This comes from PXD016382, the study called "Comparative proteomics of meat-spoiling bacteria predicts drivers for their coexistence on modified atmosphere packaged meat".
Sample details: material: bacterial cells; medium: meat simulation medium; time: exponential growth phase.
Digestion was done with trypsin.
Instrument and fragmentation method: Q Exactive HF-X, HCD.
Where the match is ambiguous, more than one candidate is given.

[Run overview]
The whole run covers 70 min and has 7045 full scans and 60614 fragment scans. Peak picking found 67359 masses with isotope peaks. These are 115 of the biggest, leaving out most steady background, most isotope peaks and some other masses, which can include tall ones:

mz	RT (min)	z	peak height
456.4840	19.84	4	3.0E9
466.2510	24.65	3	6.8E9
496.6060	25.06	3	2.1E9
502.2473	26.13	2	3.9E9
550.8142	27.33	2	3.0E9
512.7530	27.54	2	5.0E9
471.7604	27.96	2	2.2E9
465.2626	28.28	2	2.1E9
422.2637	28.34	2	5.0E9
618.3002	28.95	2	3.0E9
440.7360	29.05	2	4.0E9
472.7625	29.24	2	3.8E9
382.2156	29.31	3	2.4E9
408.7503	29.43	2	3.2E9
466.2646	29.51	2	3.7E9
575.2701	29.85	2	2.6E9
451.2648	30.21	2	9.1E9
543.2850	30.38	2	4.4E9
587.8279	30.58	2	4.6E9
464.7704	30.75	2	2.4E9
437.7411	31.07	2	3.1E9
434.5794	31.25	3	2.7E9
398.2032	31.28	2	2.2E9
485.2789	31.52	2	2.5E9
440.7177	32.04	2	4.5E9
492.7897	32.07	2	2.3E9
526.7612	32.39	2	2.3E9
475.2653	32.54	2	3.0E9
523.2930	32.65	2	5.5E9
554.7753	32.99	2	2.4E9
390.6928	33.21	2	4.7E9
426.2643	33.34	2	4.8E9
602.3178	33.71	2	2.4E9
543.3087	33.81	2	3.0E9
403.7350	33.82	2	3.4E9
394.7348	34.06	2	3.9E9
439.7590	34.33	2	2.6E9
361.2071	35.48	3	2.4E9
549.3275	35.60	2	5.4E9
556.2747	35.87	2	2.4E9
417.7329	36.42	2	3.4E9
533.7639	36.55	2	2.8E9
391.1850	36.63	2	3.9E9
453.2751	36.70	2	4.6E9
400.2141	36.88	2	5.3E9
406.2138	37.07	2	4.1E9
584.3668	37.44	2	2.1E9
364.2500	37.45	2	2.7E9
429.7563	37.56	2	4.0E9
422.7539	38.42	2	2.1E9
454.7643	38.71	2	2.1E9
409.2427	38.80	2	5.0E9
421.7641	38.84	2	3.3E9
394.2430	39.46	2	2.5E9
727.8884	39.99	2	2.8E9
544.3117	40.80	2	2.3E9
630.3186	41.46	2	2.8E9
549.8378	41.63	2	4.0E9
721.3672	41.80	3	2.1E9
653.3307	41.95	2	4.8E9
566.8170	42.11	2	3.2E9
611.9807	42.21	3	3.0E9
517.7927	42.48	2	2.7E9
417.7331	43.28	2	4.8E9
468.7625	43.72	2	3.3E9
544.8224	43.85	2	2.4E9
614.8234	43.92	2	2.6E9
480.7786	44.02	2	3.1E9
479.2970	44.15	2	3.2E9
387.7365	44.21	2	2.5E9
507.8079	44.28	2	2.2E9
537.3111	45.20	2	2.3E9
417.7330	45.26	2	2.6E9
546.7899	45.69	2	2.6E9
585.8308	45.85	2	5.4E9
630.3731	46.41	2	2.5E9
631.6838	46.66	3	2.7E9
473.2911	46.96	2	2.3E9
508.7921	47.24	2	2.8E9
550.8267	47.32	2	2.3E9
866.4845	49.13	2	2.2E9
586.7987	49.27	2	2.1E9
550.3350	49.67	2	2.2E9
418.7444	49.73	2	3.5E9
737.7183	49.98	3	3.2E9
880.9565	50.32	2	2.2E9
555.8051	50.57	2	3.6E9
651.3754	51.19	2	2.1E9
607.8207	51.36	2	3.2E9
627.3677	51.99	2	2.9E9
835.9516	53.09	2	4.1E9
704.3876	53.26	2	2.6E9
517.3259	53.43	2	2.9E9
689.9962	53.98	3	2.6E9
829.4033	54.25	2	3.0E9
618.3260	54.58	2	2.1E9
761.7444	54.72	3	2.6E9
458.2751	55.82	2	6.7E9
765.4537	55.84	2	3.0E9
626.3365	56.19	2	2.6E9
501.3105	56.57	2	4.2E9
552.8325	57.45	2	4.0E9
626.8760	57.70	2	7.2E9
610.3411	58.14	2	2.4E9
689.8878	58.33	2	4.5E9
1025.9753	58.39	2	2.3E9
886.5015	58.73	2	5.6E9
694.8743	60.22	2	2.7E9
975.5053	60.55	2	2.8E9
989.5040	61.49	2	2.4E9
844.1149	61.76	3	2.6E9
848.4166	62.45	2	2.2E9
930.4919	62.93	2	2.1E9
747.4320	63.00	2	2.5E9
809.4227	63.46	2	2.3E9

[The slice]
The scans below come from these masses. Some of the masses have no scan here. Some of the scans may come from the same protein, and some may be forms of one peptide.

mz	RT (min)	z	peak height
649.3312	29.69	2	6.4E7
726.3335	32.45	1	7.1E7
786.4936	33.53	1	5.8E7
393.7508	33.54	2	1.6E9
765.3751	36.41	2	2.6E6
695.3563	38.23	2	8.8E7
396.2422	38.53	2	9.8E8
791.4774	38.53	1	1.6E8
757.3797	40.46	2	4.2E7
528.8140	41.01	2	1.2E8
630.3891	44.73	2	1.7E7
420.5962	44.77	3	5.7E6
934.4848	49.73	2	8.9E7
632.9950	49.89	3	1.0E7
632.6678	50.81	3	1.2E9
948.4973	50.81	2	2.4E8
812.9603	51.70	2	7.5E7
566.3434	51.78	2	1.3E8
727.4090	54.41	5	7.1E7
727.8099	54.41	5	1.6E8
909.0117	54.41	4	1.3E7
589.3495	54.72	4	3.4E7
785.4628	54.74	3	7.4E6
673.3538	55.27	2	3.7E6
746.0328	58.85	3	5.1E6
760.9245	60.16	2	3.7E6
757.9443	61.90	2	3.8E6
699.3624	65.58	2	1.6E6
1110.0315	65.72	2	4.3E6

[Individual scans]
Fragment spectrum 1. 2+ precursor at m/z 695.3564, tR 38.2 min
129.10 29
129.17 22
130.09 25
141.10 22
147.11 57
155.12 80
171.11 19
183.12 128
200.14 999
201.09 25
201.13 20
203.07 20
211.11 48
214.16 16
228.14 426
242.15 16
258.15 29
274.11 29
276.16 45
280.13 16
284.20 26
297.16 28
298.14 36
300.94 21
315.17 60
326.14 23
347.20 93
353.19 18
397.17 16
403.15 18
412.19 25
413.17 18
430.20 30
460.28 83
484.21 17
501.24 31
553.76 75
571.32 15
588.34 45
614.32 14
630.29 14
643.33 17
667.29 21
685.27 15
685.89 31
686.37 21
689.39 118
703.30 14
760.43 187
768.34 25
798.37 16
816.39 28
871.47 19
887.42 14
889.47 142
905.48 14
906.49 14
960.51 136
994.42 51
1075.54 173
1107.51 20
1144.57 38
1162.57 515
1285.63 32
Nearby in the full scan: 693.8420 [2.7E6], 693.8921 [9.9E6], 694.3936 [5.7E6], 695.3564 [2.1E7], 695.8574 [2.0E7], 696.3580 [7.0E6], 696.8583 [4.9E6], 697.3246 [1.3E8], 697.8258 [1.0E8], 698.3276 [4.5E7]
Ranked matches:
  NLSDAEATQLAEK (confidence 99%)
Fragment assignments: 129.10: y1-H2O | 130.09: y1-NH3 | 147.11: y1 | 183.12: int. LS-H2O | 200.14: a2 | 201.09: int. AE | 201.13: int. LS | 203.07: int. SD | 211.11: b2-NH3 | 214.16: int. QL-CO | 228.14: b2 | 242.15: int. QL | 258.15: y2-H2O | 274.11: int. SDA | 276.16: y2 | 297.16: b3-H2O | 298.14: b3-NH3 | 315.17: b3 | 347.20: y3 | 403.15: int. SDAE | 412.19: b4-H2O | 413.17: b4-NH3 | 430.20: b4 | 460.28: y4 | 484.21: b5-NH3 | 501.24: b5 | 571.32: y5-NH3 | 588.34: y5 | 630.29: b6 | 689.39: y6 | 760.43: y7 | 871.47: y8-H2O | 889.47: y8 | 960.51: y9 | 1075.54: y10 | 1144.57: y11-H2O | 1162.57: y11

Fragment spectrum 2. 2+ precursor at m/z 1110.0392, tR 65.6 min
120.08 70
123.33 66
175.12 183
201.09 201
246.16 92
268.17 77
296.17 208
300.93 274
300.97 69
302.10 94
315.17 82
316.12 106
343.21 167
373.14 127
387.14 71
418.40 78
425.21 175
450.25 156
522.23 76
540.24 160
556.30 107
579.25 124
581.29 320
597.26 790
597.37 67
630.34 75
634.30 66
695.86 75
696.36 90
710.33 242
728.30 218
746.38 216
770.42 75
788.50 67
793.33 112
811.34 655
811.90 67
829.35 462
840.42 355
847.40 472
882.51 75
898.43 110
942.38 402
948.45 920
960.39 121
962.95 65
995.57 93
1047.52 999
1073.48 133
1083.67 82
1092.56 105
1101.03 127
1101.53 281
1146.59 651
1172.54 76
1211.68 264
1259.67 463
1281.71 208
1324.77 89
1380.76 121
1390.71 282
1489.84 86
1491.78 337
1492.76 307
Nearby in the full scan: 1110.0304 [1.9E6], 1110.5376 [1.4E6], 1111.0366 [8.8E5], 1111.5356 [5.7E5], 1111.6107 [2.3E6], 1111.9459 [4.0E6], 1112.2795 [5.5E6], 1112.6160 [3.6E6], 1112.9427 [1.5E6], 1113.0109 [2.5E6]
Ranked matches:
  (pyro)-QLAEDGMTMLVVTHEMGFAR (confidence 90%)
Fragment assignments: 120.08: imm F | 175.12: y1 | 201.09: int. AE | 246.16: y2 | 268.17: a3 | 296.17: b3 | 302.10: int. EDG | 316.12: int. AED | 373.14: int. AEDG | 425.21: b4 | 450.25: y4 | 522.23: b5-H2O | 540.24: b5 | 579.25: b6-H2O | 581.29: y5 | 597.26: b6 | 630.34: y11²⁺ | 695.86: y12²⁺ | 696.36: y12²⁺ 13C | 710.33: y6 | 728.30: b7 | 746.38: y13²⁺ | 811.34: b8-H2O | 811.90: y14²⁺ | 829.35: b8 | 840.42: y15²⁺ | 847.40: y7 | 942.38: b9-H2O | 948.45: y8 | 960.39: b9 | 1047.52: y9 | 1073.48: b10 | 1101.03: prec-H2O²⁺ | 1101.53: prec-NH3²⁺ | 1146.59: y10 | 1172.54: b11 | 1259.67: y11 | 1390.71: y12

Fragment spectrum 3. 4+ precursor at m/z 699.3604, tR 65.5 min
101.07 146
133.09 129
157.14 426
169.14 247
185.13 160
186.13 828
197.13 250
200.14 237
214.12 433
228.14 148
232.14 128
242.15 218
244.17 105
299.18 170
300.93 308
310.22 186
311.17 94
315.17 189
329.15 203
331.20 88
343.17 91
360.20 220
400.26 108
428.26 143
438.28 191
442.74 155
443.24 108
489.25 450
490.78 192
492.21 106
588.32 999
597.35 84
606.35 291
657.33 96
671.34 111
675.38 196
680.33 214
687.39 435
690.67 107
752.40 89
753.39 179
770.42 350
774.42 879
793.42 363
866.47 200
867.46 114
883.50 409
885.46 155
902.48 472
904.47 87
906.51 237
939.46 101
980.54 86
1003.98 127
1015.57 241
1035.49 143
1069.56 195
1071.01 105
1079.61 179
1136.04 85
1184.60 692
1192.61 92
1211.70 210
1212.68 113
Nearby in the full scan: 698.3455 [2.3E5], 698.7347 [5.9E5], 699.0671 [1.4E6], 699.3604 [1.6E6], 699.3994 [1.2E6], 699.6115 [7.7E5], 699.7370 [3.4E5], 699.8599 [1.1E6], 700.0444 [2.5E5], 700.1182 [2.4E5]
Ranked matches: no reliable match

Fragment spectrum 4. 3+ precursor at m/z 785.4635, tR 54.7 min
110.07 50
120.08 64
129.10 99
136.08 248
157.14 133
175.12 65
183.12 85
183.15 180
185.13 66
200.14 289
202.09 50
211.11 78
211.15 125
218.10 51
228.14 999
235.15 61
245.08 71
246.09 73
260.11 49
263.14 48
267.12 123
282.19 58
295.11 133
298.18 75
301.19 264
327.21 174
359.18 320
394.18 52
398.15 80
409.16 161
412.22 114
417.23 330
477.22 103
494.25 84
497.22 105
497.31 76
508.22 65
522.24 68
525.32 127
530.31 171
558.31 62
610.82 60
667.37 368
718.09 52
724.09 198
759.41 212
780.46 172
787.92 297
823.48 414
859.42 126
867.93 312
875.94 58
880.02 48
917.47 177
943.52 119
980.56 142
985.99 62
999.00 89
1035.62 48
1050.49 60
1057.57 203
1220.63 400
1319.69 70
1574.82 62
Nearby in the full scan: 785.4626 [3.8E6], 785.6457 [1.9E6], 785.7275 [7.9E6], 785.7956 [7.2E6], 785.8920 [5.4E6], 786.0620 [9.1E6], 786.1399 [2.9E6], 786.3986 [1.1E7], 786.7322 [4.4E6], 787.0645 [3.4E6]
Ranked matches:
  ALPLSNIPEGTLIHNIELKPGK (confidence 90%)
Fragment assignments: 110.07: imm H | 129.10: y1-H2O | 157.14: a2 | 185.13: b2 | 282.19: b3 | 301.19: y3 | 327.21: y6-H2O²⁺ | 724.09: y20³⁺ | 823.48: y15²⁺ | 880.02: y16²⁺ | 980.56: y18²⁺

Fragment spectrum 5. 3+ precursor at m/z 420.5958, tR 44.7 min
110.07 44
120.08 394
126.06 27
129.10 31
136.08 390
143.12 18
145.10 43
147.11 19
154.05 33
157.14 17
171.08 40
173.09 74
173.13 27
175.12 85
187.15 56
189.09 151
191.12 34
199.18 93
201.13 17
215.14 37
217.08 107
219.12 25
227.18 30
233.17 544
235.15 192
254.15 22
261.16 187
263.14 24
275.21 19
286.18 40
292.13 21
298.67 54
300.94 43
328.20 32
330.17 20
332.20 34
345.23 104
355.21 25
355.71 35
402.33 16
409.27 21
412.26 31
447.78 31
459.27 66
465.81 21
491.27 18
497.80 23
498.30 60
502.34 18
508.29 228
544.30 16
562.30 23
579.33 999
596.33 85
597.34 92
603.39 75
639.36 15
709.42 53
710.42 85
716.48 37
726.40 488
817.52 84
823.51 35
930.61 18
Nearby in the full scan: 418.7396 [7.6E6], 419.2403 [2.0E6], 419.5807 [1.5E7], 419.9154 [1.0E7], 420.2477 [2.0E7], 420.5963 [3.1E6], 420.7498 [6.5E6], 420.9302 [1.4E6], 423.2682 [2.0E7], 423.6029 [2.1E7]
Ranked matches:
  SELLTITNLKK (confidence 90%)
Fragment assignments: 129.10: y1-H2O | 147.11: y1 | 189.09: a2 | 217.08: b2 | 275.21: y2 | 330.17: b3 | 409.27: y7²⁺ | 465.81: y8²⁺ | 502.34: y4 | 544.30: b5 | 603.39: y5 | 716.48: y6 | 817.52: y7 | 930.61: y8
Another precursor seems to contribute: IFAYGIR, 2+, precursor 420.25. Ions: 175.12: y1 | 261.16: b2 | 332.20: b3 | 345.23: y3 | 508.29: y4 | 579.33: y5 | 726.40: y6

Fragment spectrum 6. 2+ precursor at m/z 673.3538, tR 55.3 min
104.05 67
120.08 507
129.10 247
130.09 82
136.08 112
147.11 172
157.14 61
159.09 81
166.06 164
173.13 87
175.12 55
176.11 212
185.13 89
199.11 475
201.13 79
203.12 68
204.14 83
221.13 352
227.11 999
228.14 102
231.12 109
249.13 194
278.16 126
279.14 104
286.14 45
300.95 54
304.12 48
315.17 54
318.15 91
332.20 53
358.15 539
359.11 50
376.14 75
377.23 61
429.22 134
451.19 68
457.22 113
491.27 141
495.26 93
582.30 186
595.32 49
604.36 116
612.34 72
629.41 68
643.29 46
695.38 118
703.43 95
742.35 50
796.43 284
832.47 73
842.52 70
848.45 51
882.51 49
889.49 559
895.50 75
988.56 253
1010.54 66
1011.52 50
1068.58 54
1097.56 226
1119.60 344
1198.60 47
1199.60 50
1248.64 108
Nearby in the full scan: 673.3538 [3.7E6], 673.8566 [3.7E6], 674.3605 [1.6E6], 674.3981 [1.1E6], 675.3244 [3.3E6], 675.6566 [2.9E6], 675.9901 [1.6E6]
Ranked matches:
  PEMVGEVLNVMK (confidence 99%)
Fragment assignments: 104.05: imm M | 129.10: y1-H2O | 130.09: y1-NH3 | 147.11: y1 | 199.11: a2 | 203.12: int. MV-CO | 227.11: b2 | 228.14: int. LN | 231.12: int. MV | 278.16: y2 | 286.14: int. VGE | 358.15: b3 | 377.23: y3 | 429.22: a4 | 457.22: b4 | 491.27: y4 | 604.36: y5 | 643.29: b6 | 703.43: y6 | 742.35: b7 | 832.47: y7 | 889.49: y8 | 988.56: y9 | 1119.60: y10 | 1199.60: b11 | 1248.64: y11

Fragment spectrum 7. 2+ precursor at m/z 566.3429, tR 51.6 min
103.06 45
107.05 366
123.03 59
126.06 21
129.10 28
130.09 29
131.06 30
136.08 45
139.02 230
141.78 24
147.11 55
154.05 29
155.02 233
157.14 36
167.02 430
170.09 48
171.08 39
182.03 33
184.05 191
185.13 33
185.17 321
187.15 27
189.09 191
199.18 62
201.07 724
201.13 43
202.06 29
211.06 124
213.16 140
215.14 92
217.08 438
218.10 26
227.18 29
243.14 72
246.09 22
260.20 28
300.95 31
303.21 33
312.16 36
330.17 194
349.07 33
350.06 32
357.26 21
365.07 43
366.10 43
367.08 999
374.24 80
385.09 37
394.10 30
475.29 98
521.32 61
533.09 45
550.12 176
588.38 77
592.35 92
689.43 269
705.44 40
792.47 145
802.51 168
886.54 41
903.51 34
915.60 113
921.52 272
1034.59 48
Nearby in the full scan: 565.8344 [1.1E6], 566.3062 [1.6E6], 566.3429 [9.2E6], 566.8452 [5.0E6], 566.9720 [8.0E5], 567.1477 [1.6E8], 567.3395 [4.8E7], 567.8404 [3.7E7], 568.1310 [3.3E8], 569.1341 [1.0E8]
Against scan 5, the neutral mass is about 128.09 Da lighter. Recurring here: that scan's b2, b3 and y1. Moved by the same mass: scan 5's y4 to 374.24 (y3 here), y5 to 475.29 (y4 here), y6 to 588.38 (y5 here), y7 to 689.43 (y6 here), y8 to 802.51 (y7 here).
Ranked matches:
  SELLTITNLK (confidence 99%)
Fragment assignments: 129.10: y1-H2O | 130.09: y1-NH3 | 147.11: y1 | 189.09: a2 | 217.08: b2 | 260.20: y2 | 312.16: b3-H2O | 330.17: b3 | 374.24: y3 | 475.29: y4 | 588.38: y5 | 689.43: y6 | 802.51: y7 | 915.60: y8
Another precursor seems to contribute: VLESLAFAGVK, 2+, precursor 567.34. Ions: 213.16: b2 | 303.21: y3 | 521.32: y5 | 592.35: y6 | 705.44: y7 | 792.47: y8 | 921.52: y9 | 1034.59: y10

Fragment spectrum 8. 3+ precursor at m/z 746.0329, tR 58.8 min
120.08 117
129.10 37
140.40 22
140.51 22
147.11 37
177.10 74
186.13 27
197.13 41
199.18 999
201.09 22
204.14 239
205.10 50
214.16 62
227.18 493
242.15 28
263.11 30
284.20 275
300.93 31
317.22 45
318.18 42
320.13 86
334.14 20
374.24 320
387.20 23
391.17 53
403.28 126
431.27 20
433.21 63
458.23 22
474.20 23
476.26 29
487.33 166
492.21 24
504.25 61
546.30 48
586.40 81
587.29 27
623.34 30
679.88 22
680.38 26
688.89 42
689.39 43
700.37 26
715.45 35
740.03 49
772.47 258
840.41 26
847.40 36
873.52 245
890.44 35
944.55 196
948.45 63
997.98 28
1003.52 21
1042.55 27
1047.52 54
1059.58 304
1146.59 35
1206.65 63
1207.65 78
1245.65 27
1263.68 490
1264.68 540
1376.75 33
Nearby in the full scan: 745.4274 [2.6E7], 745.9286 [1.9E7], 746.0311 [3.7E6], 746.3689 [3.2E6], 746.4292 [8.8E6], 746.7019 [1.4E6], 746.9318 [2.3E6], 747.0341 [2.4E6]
Against scan 2, this peptide measures about 17.01 Da heavier. Shared peaks include scan 2's y7, y8, y9, y10 and y15²⁺.
Ranked matches:
  QLAEDGMTMLVVTHEMGFAR (confidence 90%)
Fragment assignments: 120.08: imm F | 214.16: a2 | 242.15: b2 | 740.03: prec-H2O³⁺ | 840.41: y15²⁺ | 847.40: y7 | 948.45: y8 | 1047.52: y9 | 1146.59: y10
Another precursor seems to contribute: ILGFDATGEVIGLGK, 2+, precursor 745.43. Ions: 147.11: y1 | 204.14: y2 | 227.18: b2 | 284.20: b3 | 317.22: y3 | 374.24: y4 | 431.27: b4 | 487.33: y5 | 546.30: b5 | 586.40: y6 | 715.45: y7 | 772.47: y8 | 873.52: y9 | 944.55: y10 | 1003.52: b10 | 1059.58: y11 | 1206.65: y12 | 1263.68: y13 | 1376.75: y14

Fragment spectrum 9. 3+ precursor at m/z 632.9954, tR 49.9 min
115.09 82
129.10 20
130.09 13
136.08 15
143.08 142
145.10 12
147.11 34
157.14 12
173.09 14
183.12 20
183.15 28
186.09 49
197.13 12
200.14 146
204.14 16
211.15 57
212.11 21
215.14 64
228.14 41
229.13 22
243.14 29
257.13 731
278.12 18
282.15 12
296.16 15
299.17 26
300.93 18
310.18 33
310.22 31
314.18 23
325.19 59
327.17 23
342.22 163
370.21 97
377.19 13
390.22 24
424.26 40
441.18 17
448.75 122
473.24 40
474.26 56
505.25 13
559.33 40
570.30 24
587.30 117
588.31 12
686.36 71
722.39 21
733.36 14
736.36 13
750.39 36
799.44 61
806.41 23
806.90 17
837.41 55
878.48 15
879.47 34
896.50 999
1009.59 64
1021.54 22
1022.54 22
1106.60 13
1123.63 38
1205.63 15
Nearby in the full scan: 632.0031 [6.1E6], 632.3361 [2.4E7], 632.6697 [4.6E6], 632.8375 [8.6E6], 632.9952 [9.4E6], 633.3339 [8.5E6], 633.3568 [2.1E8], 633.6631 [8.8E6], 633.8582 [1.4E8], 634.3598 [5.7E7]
Ranked matches:
  ATIGEVGNAEHSLIN(deam)WGK (confidence 75%)
  ATIGEVGN(deam)AEHSLINWGK (confidence 5%)
The site of the modification is ambiguous.
Fragment assignments (first sequence): 129.10: y1-H2O | 130.09: y1-NH3 | 145.10: a2 | 147.11: y1 | 173.09: b2 | 204.14: y2 | 325.19: b4-H2O | 390.22: y3 | 505.25: y4 | 806.41: y15²⁺

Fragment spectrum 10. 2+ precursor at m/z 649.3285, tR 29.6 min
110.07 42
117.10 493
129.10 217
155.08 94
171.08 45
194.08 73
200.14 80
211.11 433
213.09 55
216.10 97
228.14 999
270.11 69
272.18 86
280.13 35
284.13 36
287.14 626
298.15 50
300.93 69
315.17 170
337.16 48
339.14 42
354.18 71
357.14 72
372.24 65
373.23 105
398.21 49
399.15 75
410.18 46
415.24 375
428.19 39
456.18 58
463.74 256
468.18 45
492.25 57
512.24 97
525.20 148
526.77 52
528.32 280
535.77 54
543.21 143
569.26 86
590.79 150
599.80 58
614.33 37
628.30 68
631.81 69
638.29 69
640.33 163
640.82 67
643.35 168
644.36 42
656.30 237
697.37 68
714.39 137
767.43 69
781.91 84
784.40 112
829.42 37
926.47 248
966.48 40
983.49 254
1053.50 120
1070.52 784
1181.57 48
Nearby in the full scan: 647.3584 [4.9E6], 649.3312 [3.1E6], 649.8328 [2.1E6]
Ranked matches:
  VQSGPDADIKPGN (confidence 99%)
Fragment assignments: 155.08: int. GP | 200.14: a2 | 211.11: b2-NH3 | 213.09: int. PD | 216.10: int. QS | 228.14: b2 | 270.11: y3-NH3 | 284.13: int. PDA | 287.14: y3 | 298.15: b3-NH3 | 315.17: b3 | 354.18: b4-H2O | 357.14: int. SGPD | 398.21: y4-NH3 | 399.15: int. PDAD | 415.24: y4 | 463.74: y9²⁺ | 492.25: y10²⁺ | 512.24: int. PDADI | 526.77: y11-H2O²⁺ | 528.32: y5 | 535.77: y11²⁺ | 590.79: y12-H2O²⁺ | 599.80: y12²⁺ | 638.29: b7-NH3 | 640.33: prec-H2O²⁺ | 640.82: prec-NH3²⁺ | 643.35: y6 | 697.37: y7-NH3 | 714.39: y7 | 829.42: y8 | 926.47: y9 | 983.49: y10 | 1053.50: y11-NH3 | 1070.52: y11 | 1181.57: y12-NH3

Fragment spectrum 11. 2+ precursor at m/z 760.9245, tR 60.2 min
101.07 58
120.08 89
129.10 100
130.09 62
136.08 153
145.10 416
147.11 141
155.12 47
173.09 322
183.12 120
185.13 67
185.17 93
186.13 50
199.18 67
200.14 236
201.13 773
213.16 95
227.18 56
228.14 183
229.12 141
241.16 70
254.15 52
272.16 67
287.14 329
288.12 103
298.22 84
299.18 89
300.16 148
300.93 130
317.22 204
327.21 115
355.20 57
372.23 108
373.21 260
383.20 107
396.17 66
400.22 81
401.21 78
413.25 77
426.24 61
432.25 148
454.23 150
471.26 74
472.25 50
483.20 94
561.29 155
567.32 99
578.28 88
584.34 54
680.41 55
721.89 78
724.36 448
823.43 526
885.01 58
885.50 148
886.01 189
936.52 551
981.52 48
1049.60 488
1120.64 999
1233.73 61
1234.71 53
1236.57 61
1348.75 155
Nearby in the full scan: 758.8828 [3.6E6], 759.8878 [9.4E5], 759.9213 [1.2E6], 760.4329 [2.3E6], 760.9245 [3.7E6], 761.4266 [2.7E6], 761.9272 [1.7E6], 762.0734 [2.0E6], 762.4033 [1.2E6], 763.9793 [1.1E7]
Ranked matches:
  TAN(deam)IALLVYEDGIK (confidence 80%)
Fragment assignments: 129.10: y1-H2O | 130.09: y1-NH3 | 136.08: imm Y | 145.10: a2 | 147.11: y1 | 173.09: b2 | 185.13: int. IA | 185.17: int. LV-CO | 199.18: int. LL-CO | 201.13: int. N(deam)I-CO | 213.16: int. LV | 227.18: int. LL | 229.12: int. N(deam)I | 288.12: b3 | 298.22: int. IAL | 300.16: int. AN(deam)I | 317.22: y3 | 373.21: a4 | 383.20: b4-H2O | 401.21: b4 | 413.25: int. N(deam)IAL | 432.25: y4 | 454.23: b5-H2O | 561.29: y5 | 567.32: b6-H2O | 680.41: b7-H2O | 724.36: y6 | 823.43: y7 | 936.52: y8 | 1049.60: y9 | 1120.64: y10 | 1233.73: y11 | 1348.75: y12

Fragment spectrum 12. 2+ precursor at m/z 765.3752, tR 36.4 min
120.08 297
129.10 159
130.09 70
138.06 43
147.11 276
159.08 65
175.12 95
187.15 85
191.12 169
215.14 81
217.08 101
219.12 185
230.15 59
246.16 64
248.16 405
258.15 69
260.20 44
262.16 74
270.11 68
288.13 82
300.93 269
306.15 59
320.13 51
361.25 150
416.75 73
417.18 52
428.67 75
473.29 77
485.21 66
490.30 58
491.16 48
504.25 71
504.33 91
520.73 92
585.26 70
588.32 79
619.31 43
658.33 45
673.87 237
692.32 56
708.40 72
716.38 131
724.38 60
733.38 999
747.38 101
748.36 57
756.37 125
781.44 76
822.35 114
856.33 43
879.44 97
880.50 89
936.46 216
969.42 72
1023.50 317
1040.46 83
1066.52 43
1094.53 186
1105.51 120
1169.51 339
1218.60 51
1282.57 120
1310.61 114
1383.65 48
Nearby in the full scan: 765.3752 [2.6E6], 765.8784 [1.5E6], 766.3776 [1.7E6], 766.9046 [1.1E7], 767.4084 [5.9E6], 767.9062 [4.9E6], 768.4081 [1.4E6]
Ranked matches:
  RNM(ox)TTSDFAEITK (confidence 99%)
Fragment assignments: 120.08: imm F | 129.10: y1-H2O | 130.09: y1-NH3 | 147.11: y1 | 230.15: y2-H2O | 248.16: y2 | 361.25: y3 | 485.21: b8²⁺ | 490.30: y4 | 520.73: b9²⁺ | 585.26: b10²⁺ | 692.32: b12²⁺ | 708.40: y6 | 733.38: prec-CH4SO²⁺ | 756.37: prec-H2O²⁺ | 822.35: b7 | 969.42: b8 | 1040.46: b9 | 1105.51: b10-CH4SO | 1169.51: b10 | 1282.57: b11 | 1383.65: b12

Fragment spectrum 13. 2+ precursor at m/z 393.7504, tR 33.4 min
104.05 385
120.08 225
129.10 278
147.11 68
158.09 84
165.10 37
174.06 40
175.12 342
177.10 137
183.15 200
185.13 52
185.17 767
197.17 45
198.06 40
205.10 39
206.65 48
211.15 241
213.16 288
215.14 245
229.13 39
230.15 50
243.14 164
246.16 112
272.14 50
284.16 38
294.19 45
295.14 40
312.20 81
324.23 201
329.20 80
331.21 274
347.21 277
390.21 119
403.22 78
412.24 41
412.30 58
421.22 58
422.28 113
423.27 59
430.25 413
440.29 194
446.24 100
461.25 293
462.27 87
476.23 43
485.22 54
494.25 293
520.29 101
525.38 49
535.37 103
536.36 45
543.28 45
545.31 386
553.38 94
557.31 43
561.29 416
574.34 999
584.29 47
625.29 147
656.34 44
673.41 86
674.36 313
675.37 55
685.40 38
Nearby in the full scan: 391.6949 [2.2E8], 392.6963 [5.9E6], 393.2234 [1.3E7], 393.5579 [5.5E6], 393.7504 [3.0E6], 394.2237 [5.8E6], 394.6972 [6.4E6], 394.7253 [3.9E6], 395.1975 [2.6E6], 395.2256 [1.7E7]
Ranked matches:
  LVLATNR (confidence 98%)
Fragment assignments: 158.09: y1-NH3 | 175.12: y1 | 185.17: a2 | 213.16: b2 | 272.14: y2-NH3 | 390.21: y3 | 461.25: y4 | 557.31: y5-NH3 | 574.34: y5 | 673.41: y6

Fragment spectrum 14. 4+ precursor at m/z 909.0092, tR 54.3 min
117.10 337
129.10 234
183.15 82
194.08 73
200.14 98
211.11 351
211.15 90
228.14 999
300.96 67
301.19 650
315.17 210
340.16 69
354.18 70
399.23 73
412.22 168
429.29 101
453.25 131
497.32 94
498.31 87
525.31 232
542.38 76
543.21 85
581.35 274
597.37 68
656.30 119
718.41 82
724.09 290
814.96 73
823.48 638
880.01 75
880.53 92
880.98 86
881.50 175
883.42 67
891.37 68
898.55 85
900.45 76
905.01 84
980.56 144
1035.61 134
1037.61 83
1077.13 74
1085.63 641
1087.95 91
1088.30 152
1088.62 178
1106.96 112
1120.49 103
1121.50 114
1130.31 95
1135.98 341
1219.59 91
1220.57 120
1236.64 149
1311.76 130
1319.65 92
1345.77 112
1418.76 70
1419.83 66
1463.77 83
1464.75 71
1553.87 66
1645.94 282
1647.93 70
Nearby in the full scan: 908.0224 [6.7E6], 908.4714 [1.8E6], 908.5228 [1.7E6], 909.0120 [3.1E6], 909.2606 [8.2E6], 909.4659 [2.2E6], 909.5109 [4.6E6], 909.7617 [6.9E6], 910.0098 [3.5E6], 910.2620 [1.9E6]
Against scan 4, this peptide measures about 1278.64 Da heavier. Recurring here: that scan's y3, y15²⁺, y16²⁺, y18²⁺ and y20³⁺. Shifted by that mass: scan 4's b2 to 1463.77 (b15 here).
Ranked matches:
  VQSGPDADIKPGNALPLSNIPEGTLIHNIELKPGK (confidence 90%)
Fragment assignments: 129.10: y1-H2O | 183.15: int. LP-CO | 200.14: a2 | 211.11: b2-NH3 | 211.15: int. LP | 228.14: b2 | 301.19: y3 | 315.17: b3 | 340.16: int. PGNA | 354.18: b4-H2O | 412.22: int. PLSN | 429.29: y4 | 453.25: int. PGNAL | 525.31: int. PLSNI | 542.38: y5 | 724.09: y20³⁺ | 814.96: y15-NH3²⁺ | 823.48: y15²⁺ | 880.01: y16²⁺ | 880.53: y8-H2O | 880.98: b18²⁺ | 883.42: b9 | 898.55: y8 | 980.56: y18²⁺ | 1035.61: y9 | 1077.13: y20-NH3²⁺ | 1085.63: y20²⁺ | 1087.95: y31³⁺ | 1106.96: y32³⁺ | 1135.98: y33³⁺ | 1311.76: y25²⁺ | 1419.83: y13 | 1463.77: b15 | 1645.94: y15

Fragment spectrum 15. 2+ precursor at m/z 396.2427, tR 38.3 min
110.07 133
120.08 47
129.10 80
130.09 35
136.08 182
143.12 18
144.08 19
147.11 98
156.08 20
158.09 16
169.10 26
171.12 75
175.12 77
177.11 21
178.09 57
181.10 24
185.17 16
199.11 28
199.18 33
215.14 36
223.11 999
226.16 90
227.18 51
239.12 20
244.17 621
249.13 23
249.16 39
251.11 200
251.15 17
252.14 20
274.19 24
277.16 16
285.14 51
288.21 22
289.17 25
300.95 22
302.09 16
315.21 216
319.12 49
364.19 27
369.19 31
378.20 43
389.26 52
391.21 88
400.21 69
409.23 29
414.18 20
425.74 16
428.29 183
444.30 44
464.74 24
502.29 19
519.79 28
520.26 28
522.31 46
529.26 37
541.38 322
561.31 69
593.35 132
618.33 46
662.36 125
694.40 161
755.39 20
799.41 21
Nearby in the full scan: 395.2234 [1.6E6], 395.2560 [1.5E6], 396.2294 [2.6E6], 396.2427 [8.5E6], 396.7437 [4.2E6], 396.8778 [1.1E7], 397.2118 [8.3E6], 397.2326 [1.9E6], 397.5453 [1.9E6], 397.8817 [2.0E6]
Ranked matches:
  SYILAPK (confidence 99%)
Fragment assignments: 129.10: y1-H2O | 130.09: y1-NH3 | 136.08: imm Y | 147.11: y1 | 169.10: int. AP | 199.18: int. IL-CO | 223.11: a2 | 226.16: y2-H2O | 227.18: int. IL | 244.17: y2 | 249.16: int. YI-CO | 251.11: b2 | 277.16: int. YI | 315.21: y3 | 364.19: b3 | 428.29: y4 | 541.38: y5

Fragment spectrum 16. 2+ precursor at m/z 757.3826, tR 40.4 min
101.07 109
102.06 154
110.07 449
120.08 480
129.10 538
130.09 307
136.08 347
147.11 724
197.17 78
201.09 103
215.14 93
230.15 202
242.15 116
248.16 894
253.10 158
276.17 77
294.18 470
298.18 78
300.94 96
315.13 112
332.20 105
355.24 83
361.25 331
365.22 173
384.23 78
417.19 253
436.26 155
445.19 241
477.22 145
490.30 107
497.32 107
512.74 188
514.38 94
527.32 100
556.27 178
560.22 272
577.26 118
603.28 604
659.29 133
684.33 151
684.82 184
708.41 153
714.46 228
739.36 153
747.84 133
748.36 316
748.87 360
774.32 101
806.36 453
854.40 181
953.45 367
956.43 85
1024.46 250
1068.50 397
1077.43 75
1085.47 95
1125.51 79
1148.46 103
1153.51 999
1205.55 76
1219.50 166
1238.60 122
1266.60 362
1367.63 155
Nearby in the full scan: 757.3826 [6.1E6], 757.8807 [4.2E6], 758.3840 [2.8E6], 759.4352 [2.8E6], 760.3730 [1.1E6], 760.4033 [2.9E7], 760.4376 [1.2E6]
Against scan 12, this peptide measures about 15.99 Da lighter. Shared peaks include that scan's y1, y2, y3, y4 and y6. Shifted by that mass, divided by the ion's charge: that scan's b7 to 806.36, b8²⁺ to 477.22, b9 to 1024.46, b9²⁺ to 512.74, b10 to 1153.51.
Ranked matches:
  RNMTTSDFAEITK (confidence 99%)
Fragment assignments: 102.06: imm E | 120.08: imm F | 129.10: y1-H2O | 130.09: y1-NH3 | 147.11: y1 | 201.09: int. AE | 215.14: int. IT | 230.15: y2-H2O | 248.16: y2 | 361.25: y3 | 477.22: b8²⁺ | 490.30: y4 | 512.74: b9²⁺ | 577.26: b10²⁺ | 684.33: b12²⁺ | 708.41: y6 | 748.87: prec-NH3²⁺ | 806.36: b7 | 1024.46: b9 | 1153.51: b10 | 1238.60: a11 | 1266.60: b11 | 1367.63: b12

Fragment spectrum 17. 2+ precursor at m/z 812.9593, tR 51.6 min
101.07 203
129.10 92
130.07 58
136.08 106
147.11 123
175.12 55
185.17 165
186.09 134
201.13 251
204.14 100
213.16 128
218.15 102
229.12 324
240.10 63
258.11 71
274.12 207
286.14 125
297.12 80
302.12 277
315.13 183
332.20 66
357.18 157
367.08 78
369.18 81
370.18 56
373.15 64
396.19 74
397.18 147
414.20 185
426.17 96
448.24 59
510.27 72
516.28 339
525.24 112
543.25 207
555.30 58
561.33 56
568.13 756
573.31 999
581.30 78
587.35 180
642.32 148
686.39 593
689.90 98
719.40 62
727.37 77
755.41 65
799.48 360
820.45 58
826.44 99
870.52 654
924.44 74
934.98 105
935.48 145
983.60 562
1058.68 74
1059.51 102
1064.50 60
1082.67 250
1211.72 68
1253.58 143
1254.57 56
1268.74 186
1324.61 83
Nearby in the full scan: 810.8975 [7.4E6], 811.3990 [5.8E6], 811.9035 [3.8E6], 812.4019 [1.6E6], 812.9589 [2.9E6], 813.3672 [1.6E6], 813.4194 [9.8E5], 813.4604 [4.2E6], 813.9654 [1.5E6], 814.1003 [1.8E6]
Ranked matches:
  VEQGEVIAILGPSGAGK (confidence 99%)
Fragment assignments: 101.07: imm Q | 129.10: y1-H2O | 147.11: y1 | 185.17: int. VI-CO | 186.09: int. QG | 201.13: a2 | 204.14: y2 | 213.16: int. VI | 229.12: b2 | 240.10: int. EQ-H2O | 258.11: int. EQ | 286.14: int. GEV | 297.12: int. EQG-H2O | 315.13: int. EQG | 332.20: y4 | 357.18: b3 | 370.18: int. PSGAG | 396.19: b4-H2O | 397.18: b4-NH3 | 414.20: b4 | 516.28: y6 | 525.24: b5-H2O | 543.25: b5 | 555.30: y7-H2O | 573.31: y7 | 642.32: b6 | 686.39: y8 | 689.90: y15-H2O²⁺ | 755.41: b7 | 799.48: y9 | 826.44: b8 | 870.52: y10 | 983.60: y11 | 1082.67: y12 | 1211.72: y13 | 1268.74: y14

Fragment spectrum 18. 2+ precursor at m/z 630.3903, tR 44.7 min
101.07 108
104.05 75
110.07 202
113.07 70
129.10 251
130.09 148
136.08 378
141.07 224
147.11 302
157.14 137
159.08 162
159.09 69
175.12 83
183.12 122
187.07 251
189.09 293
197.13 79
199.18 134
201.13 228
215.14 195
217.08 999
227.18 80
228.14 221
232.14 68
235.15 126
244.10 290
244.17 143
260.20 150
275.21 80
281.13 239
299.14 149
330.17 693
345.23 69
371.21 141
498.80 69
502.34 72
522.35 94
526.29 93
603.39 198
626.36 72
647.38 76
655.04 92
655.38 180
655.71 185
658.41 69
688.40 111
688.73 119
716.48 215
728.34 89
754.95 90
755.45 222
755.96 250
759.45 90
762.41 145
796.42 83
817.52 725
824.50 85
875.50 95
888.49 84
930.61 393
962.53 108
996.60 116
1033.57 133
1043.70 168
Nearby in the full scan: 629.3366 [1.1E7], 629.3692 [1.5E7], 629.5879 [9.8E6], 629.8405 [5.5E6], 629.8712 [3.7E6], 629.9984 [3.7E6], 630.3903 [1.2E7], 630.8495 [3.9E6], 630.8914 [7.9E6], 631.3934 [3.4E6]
The same neutral mass as scan 5, in a different charge state and at about the same time. Recurring here: that scan's b3, y1, y2, y4, y5, y6, y7 and y8.
Ranked matches:
  SELLTITNLKK (confidence 99%)
Fragment assignments: 129.10: y1-H2O | 130.09: y1-NH3 | 147.11: y1 | 189.09: a2 | 217.08: b2 | 275.21: y2 | 330.17: b3 | 502.34: y4 | 522.35: y9²⁺ | 526.29: b5-H2O | 603.39: y5 | 716.48: y6 | 817.52: y7 | 930.61: y8 | 1043.70: y9
Another precursor seems to contribute: INASIDGIVSSGK, 2+, precursor 630.85. Ions: 228.14: b2 | 647.38: y7 | 762.41: y8 | 875.50: y9 | 962.53: y10 | 1033.57: y11

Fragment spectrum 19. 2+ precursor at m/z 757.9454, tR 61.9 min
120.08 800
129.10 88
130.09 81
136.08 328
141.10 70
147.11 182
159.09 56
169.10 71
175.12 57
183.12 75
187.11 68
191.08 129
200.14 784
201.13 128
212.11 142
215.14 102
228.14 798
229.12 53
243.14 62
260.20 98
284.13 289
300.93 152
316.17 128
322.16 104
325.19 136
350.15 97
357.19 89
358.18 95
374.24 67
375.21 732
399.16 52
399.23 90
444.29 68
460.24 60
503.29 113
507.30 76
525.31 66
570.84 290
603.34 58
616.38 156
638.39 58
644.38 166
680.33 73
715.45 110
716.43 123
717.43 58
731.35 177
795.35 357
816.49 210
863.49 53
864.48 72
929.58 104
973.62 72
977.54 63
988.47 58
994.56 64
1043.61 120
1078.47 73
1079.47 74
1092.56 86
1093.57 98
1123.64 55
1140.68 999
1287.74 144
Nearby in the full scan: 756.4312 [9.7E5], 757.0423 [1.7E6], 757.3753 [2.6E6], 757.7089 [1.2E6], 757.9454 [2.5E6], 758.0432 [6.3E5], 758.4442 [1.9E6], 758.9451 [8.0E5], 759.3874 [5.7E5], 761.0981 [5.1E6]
Ranked matches:
  NLFPNLTVIENIK (confidence 99%)
Fragment assignments: 120.08: imm F | 129.10: y1-H2O | 130.09: y1-NH3 | 147.11: y1 | 183.12: int. TV-H2O | 200.14: a2 | 201.13: int. TV | 212.11: int. PN | 215.14: int. LT | 228.14: b2 | 243.14: int. IE | 260.20: y2 | 325.19: int. PNL | 357.19: b3-H2O | 358.18: b3-NH3 | 374.24: y3 | 375.21: b3 | 503.29: y4 | 525.31: int. PNLTV | 570.84: y10²⁺ | 616.38: y5 | 638.39: int. PNLTVI | 644.38: y11²⁺ | 715.45: y6 | 816.49: y7 | 929.58: y8 | 1043.61: y9 | 1123.64: y10-NH3 | 1140.68: y10 | 1287.74: y11

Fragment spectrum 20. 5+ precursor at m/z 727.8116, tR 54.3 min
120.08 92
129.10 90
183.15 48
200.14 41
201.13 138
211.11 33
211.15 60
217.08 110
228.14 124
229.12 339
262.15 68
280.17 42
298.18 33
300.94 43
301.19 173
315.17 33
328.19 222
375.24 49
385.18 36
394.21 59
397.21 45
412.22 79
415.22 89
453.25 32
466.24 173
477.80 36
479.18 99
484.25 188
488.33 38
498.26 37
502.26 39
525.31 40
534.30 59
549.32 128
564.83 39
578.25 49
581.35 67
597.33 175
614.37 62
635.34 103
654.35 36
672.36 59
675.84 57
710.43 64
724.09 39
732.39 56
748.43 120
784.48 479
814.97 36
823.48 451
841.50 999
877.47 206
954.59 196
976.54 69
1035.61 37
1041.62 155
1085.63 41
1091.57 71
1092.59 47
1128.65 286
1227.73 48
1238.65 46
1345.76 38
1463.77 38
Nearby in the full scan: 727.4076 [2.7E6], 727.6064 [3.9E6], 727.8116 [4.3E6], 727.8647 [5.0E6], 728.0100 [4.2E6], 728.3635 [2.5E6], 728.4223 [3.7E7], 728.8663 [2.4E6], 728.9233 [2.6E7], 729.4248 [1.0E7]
Ranked matches:
  VQSGPDADIKPGNALPLSNIPEGTLIHNIELKPGK as its M+2 isotope (confidence 90%)
Fragment assignments: 129.10: y1-H2O | 200.14: a2 | 211.11: b2-NH3 | 228.14: b2 | 280.17: int. PLS-H2O | 298.18: int. PLS | 301.19: y3 | 315.17: b3 | 385.18: int. PEGT | 397.21: int. IPEG | 412.22: int. PLSN | 453.25: int. PGNAL | 498.26: int. PEGTL | 525.31: int. PLSNI | 549.32: y15³⁺ | 675.84: b14²⁺ | 710.43: y13²⁺ | 724.09: y20³⁺ | 732.39: b15²⁺ | 823.48: y15²⁺ | 1035.61: y9 | 1085.63: y20²⁺ | 1463.77: b15

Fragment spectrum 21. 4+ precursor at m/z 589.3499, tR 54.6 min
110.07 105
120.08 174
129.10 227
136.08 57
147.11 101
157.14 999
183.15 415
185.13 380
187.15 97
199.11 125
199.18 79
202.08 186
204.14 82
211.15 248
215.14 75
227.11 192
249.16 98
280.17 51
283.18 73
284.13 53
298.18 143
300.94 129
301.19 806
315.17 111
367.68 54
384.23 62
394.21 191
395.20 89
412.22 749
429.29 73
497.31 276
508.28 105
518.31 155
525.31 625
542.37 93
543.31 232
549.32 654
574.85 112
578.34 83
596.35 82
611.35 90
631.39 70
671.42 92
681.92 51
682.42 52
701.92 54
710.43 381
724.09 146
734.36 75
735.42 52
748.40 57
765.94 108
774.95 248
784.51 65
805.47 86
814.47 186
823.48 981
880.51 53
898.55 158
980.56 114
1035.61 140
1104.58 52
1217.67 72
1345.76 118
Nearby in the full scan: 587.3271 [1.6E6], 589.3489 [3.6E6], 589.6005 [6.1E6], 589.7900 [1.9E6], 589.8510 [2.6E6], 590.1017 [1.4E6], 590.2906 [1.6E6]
The same neutral mass as scan 4, at another charge and at about the same time. Recurring here: that scan's b2, y3, y15²⁺, y18²⁺ and y20³⁺.
Ranked matches:
  ALPLSNIPEGTLIHNIELKPGK (confidence 99%)
Fragment assignments: 110.07: imm H | 129.10: y1-H2O | 147.11: y1 | 157.14: a2 | 183.15: int. LP-CO | 185.13: b2 | 187.15: int. TL-CO | 199.11: int. PE-CO | 202.08: int. SN | 204.14: y2 | 211.15: int. LP | 215.14: int. TL | 227.11: int. PE | 280.17: int. PLS-H2O | 283.18: y3-H2O | 284.13: int. PEG | 298.18: int. PLS | 301.19: y3 | 315.17: int. LSN | 412.22: int. PLSN | 429.29: y4 | 518.31: y9²⁺ | 525.31: int. PLSNI | 542.37: y5 | 543.31: y20⁴⁺ | 549.32: y15³⁺ | 574.85: y10²⁺ | 578.34: b6-H2O | 596.35: b6 | 611.35: int. PEGTLI | 631.39: y11²⁺ | 671.42: y6 | 681.92: y12²⁺ | 682.42: y12²⁺ 13C | 701.92: y13-NH3²⁺ | 710.43: y13²⁺ | 724.09: y20³⁺ | 765.94: y14-H2O²⁺ | 774.95: y14²⁺ | 784.51: y7 | 814.47: y15-H2O²⁺ | 823.48: y15²⁺ | 898.55: y8 | 980.56: y18²⁺ | 1035.61: y9

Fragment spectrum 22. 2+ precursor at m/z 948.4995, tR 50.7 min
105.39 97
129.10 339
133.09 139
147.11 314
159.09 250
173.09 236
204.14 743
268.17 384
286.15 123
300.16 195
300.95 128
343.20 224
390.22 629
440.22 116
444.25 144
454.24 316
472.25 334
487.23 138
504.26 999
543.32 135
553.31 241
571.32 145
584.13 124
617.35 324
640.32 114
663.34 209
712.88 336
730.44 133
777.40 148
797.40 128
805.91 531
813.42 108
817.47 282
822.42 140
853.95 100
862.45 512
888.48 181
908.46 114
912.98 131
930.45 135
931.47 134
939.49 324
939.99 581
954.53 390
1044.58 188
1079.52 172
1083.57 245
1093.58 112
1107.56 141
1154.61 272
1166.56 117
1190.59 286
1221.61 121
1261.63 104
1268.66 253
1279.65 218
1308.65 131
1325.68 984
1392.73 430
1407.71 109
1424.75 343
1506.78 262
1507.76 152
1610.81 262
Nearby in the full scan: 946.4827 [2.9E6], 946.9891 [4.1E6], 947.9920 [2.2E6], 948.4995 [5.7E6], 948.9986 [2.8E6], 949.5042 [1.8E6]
Ranked matches:
  ATIGEVGNAEHSLINWGK (confidence 99%)
Fragment assignments: 129.10: y1-H2O | 147.11: y1 | 159.09: imm W | 173.09: b2 | 204.14: y2 | 268.17: b3-H2O | 286.15: int. GEV | 300.16: int. IGE | 343.20: b4 | 390.22: y3 | 444.25: a5 | 454.24: b5-H2O | 472.25: b5 | 487.23: y4-NH3 | 504.26: y4 | 543.32: a6 | 553.31: b6-H2O | 571.32: b6 | 617.35: y5 | 640.32: b13²⁺ | 663.34: y12²⁺ | 712.88: y13²⁺ | 730.44: y6 | 777.40: y14²⁺ | 797.40: y15-NH3²⁺ | 805.91: y15²⁺ | 813.42: b9 | 817.47: y7 | 853.95: y16-NH3²⁺ | 862.45: y16²⁺ | 912.98: y17²⁺ | 939.49: prec-H2O²⁺ | 939.99: prec-NH3²⁺ | 954.53: y8 | 1079.52: b11 | 1083.57: y9 | 1154.61: y10 | 1166.56: b12 | 1261.63: b13-H2O | 1268.66: y11 | 1279.65: b13 | 1308.65: y12-NH3 | 1325.68: y12 | 1392.73: b14 | 1407.71: y13-NH3 | 1424.75: y13 | 1506.78: b15 | 1610.81: y15

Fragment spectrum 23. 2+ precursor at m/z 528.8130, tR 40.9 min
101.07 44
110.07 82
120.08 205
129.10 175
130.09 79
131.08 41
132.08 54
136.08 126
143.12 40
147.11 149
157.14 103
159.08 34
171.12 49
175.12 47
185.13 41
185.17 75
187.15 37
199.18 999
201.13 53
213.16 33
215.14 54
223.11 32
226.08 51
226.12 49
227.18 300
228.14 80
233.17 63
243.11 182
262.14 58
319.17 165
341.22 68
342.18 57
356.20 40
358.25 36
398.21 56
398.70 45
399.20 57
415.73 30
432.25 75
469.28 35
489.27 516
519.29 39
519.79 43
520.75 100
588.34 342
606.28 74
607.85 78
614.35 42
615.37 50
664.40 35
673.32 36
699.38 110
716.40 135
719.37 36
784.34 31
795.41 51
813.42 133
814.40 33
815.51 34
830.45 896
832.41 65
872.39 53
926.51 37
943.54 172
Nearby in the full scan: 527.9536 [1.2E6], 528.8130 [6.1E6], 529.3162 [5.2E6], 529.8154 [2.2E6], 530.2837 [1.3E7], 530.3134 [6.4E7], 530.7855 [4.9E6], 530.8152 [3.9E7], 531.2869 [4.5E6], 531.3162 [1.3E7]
Ranked matches:
  LLNQVGLGDK (confidence 99%)
Fragment assignments: 101.07: imm Q | 129.10: y1-H2O | 130.09: y1-NH3 | 143.12: int. GL-CO | 147.11: y1 | 171.12: int. GL | 199.18: a2 | 227.18: b2 | 228.14: int. LN | 243.11: int. NQ | 262.14: y2 | 319.17: y3 | 341.22: b3 | 342.18: int. NQV | 356.20: int. LNQ | 399.20: int. NQVG | 415.73: y8²⁺ | 432.25: y4 | 469.28: b4 | 489.27: y5 | 588.34: y6 | 699.38: y7-NH3 | 716.40: y7 | 813.42: y8-NH3 | 830.45: y8 | 926.51: y9-NH3 | 943.54: y9

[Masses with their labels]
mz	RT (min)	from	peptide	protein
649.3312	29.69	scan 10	VQSGPDADIKPGN	rplB
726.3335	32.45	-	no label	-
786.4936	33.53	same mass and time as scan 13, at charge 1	LVLATNR	rplB
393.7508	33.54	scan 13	LVLATNR	rplB
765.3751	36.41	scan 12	RNM(ox)TTSDFAEITK	rplB
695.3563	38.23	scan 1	NLSDAEATQLAEK	ABC-type polar amino acid transport system, ATPase component (A0A9Q3XTI7)
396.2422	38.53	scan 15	SYILAPK	rplB
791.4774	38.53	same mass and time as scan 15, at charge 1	SYILAPK	rplB
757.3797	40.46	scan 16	RNMTTSDFAEITK	rplB
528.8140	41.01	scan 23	LLNQVGLGDK	ABC-type polar amino acid transport system, ATPase component (A0A9Q3XTI7)
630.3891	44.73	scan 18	SELLTITNLKK	ABC-type polar amino acid transport system, ATPase component (A0A9Q3XTI7)
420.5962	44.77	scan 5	SELLTITNLKK	ABC-type polar amino acid transport system, ATPase component (A0A9Q3XTI7)
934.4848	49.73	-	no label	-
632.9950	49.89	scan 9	ATIGEVGNAEHSLIN(deam)WGK (uncertain)	rplB, if the peptide is right
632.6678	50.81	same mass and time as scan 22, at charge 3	ATIGEVGNAEHSLINWGK	rplB
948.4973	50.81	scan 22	ATIGEVGNAEHSLINWGK	rplB
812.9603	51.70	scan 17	VEQGEVIAILGPSGAGK	ABC-type polar amino acid transport system, ATPase component (A0A9Q3XTI7)
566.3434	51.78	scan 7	SELLTITNLK	ABC-type polar amino acid transport system, ATPase component (A0A9Q3XTI7)
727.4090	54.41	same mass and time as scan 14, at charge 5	VQSGPDADIKPGNALPLSNIPEGTLIHNIELKPGK	rplB
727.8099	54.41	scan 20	VQSGPDADIKPGNALPLSNIPEGTLIHNIELKPGK as its M+2 isotope	rplB
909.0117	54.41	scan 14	VQSGPDADIKPGNALPLSNIPEGTLIHNIELKPGK	rplB
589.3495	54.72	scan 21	ALPLSNIPEGTLIHNIELKPGK	rplB
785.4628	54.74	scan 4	ALPLSNIPEGTLIHNIELKPGK	rplB
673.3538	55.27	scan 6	PEMVGEVLNVMK	ABC-type polar amino acid transport system, ATPase component (A0A9Q3XTI7)
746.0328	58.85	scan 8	QLAEDGMTMLVVTHEMGFAR	ABC-type polar amino acid transport system, ATPase component (A0A9Q3XTI7)
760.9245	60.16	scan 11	TAN(deam)IALLVYEDGIK (uncertain)	rplB, if the peptide is right
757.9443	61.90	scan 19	NLFPNLTVIENIK	ABC-type polar amino acid transport system, ATPase component (A0A9Q3XTI7)
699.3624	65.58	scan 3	no label	-
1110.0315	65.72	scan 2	(pyro)-QLAEDGMTMLVVTHEMGFAR	ABC-type polar amino acid transport system, ATPase component (A0A9Q3XTI7)

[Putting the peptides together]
- Scans 1, 2, 5, 6, 7, 8, 17, 18, 19 and 23: 8 peptides of ABC-type polar amino acid transport system, ATPase component (C122C_1854, A0A9Q3XTI7). These scans cover residues 2-12, 27-43, 91-103, 111-133 and 173-204 of its 244 residues.
- Scans 4, 10, 12, 13, 14, 15, 16, 20, 21 and 22: 7 peptides of Large ribosomal subunit protein uL2 (rplB, A0A9Q3SXY1). These scans cover residues 14-26, 102-108, 116-150 and 183-207 of its 277 residues. Scans 9 and 11 may belong here too.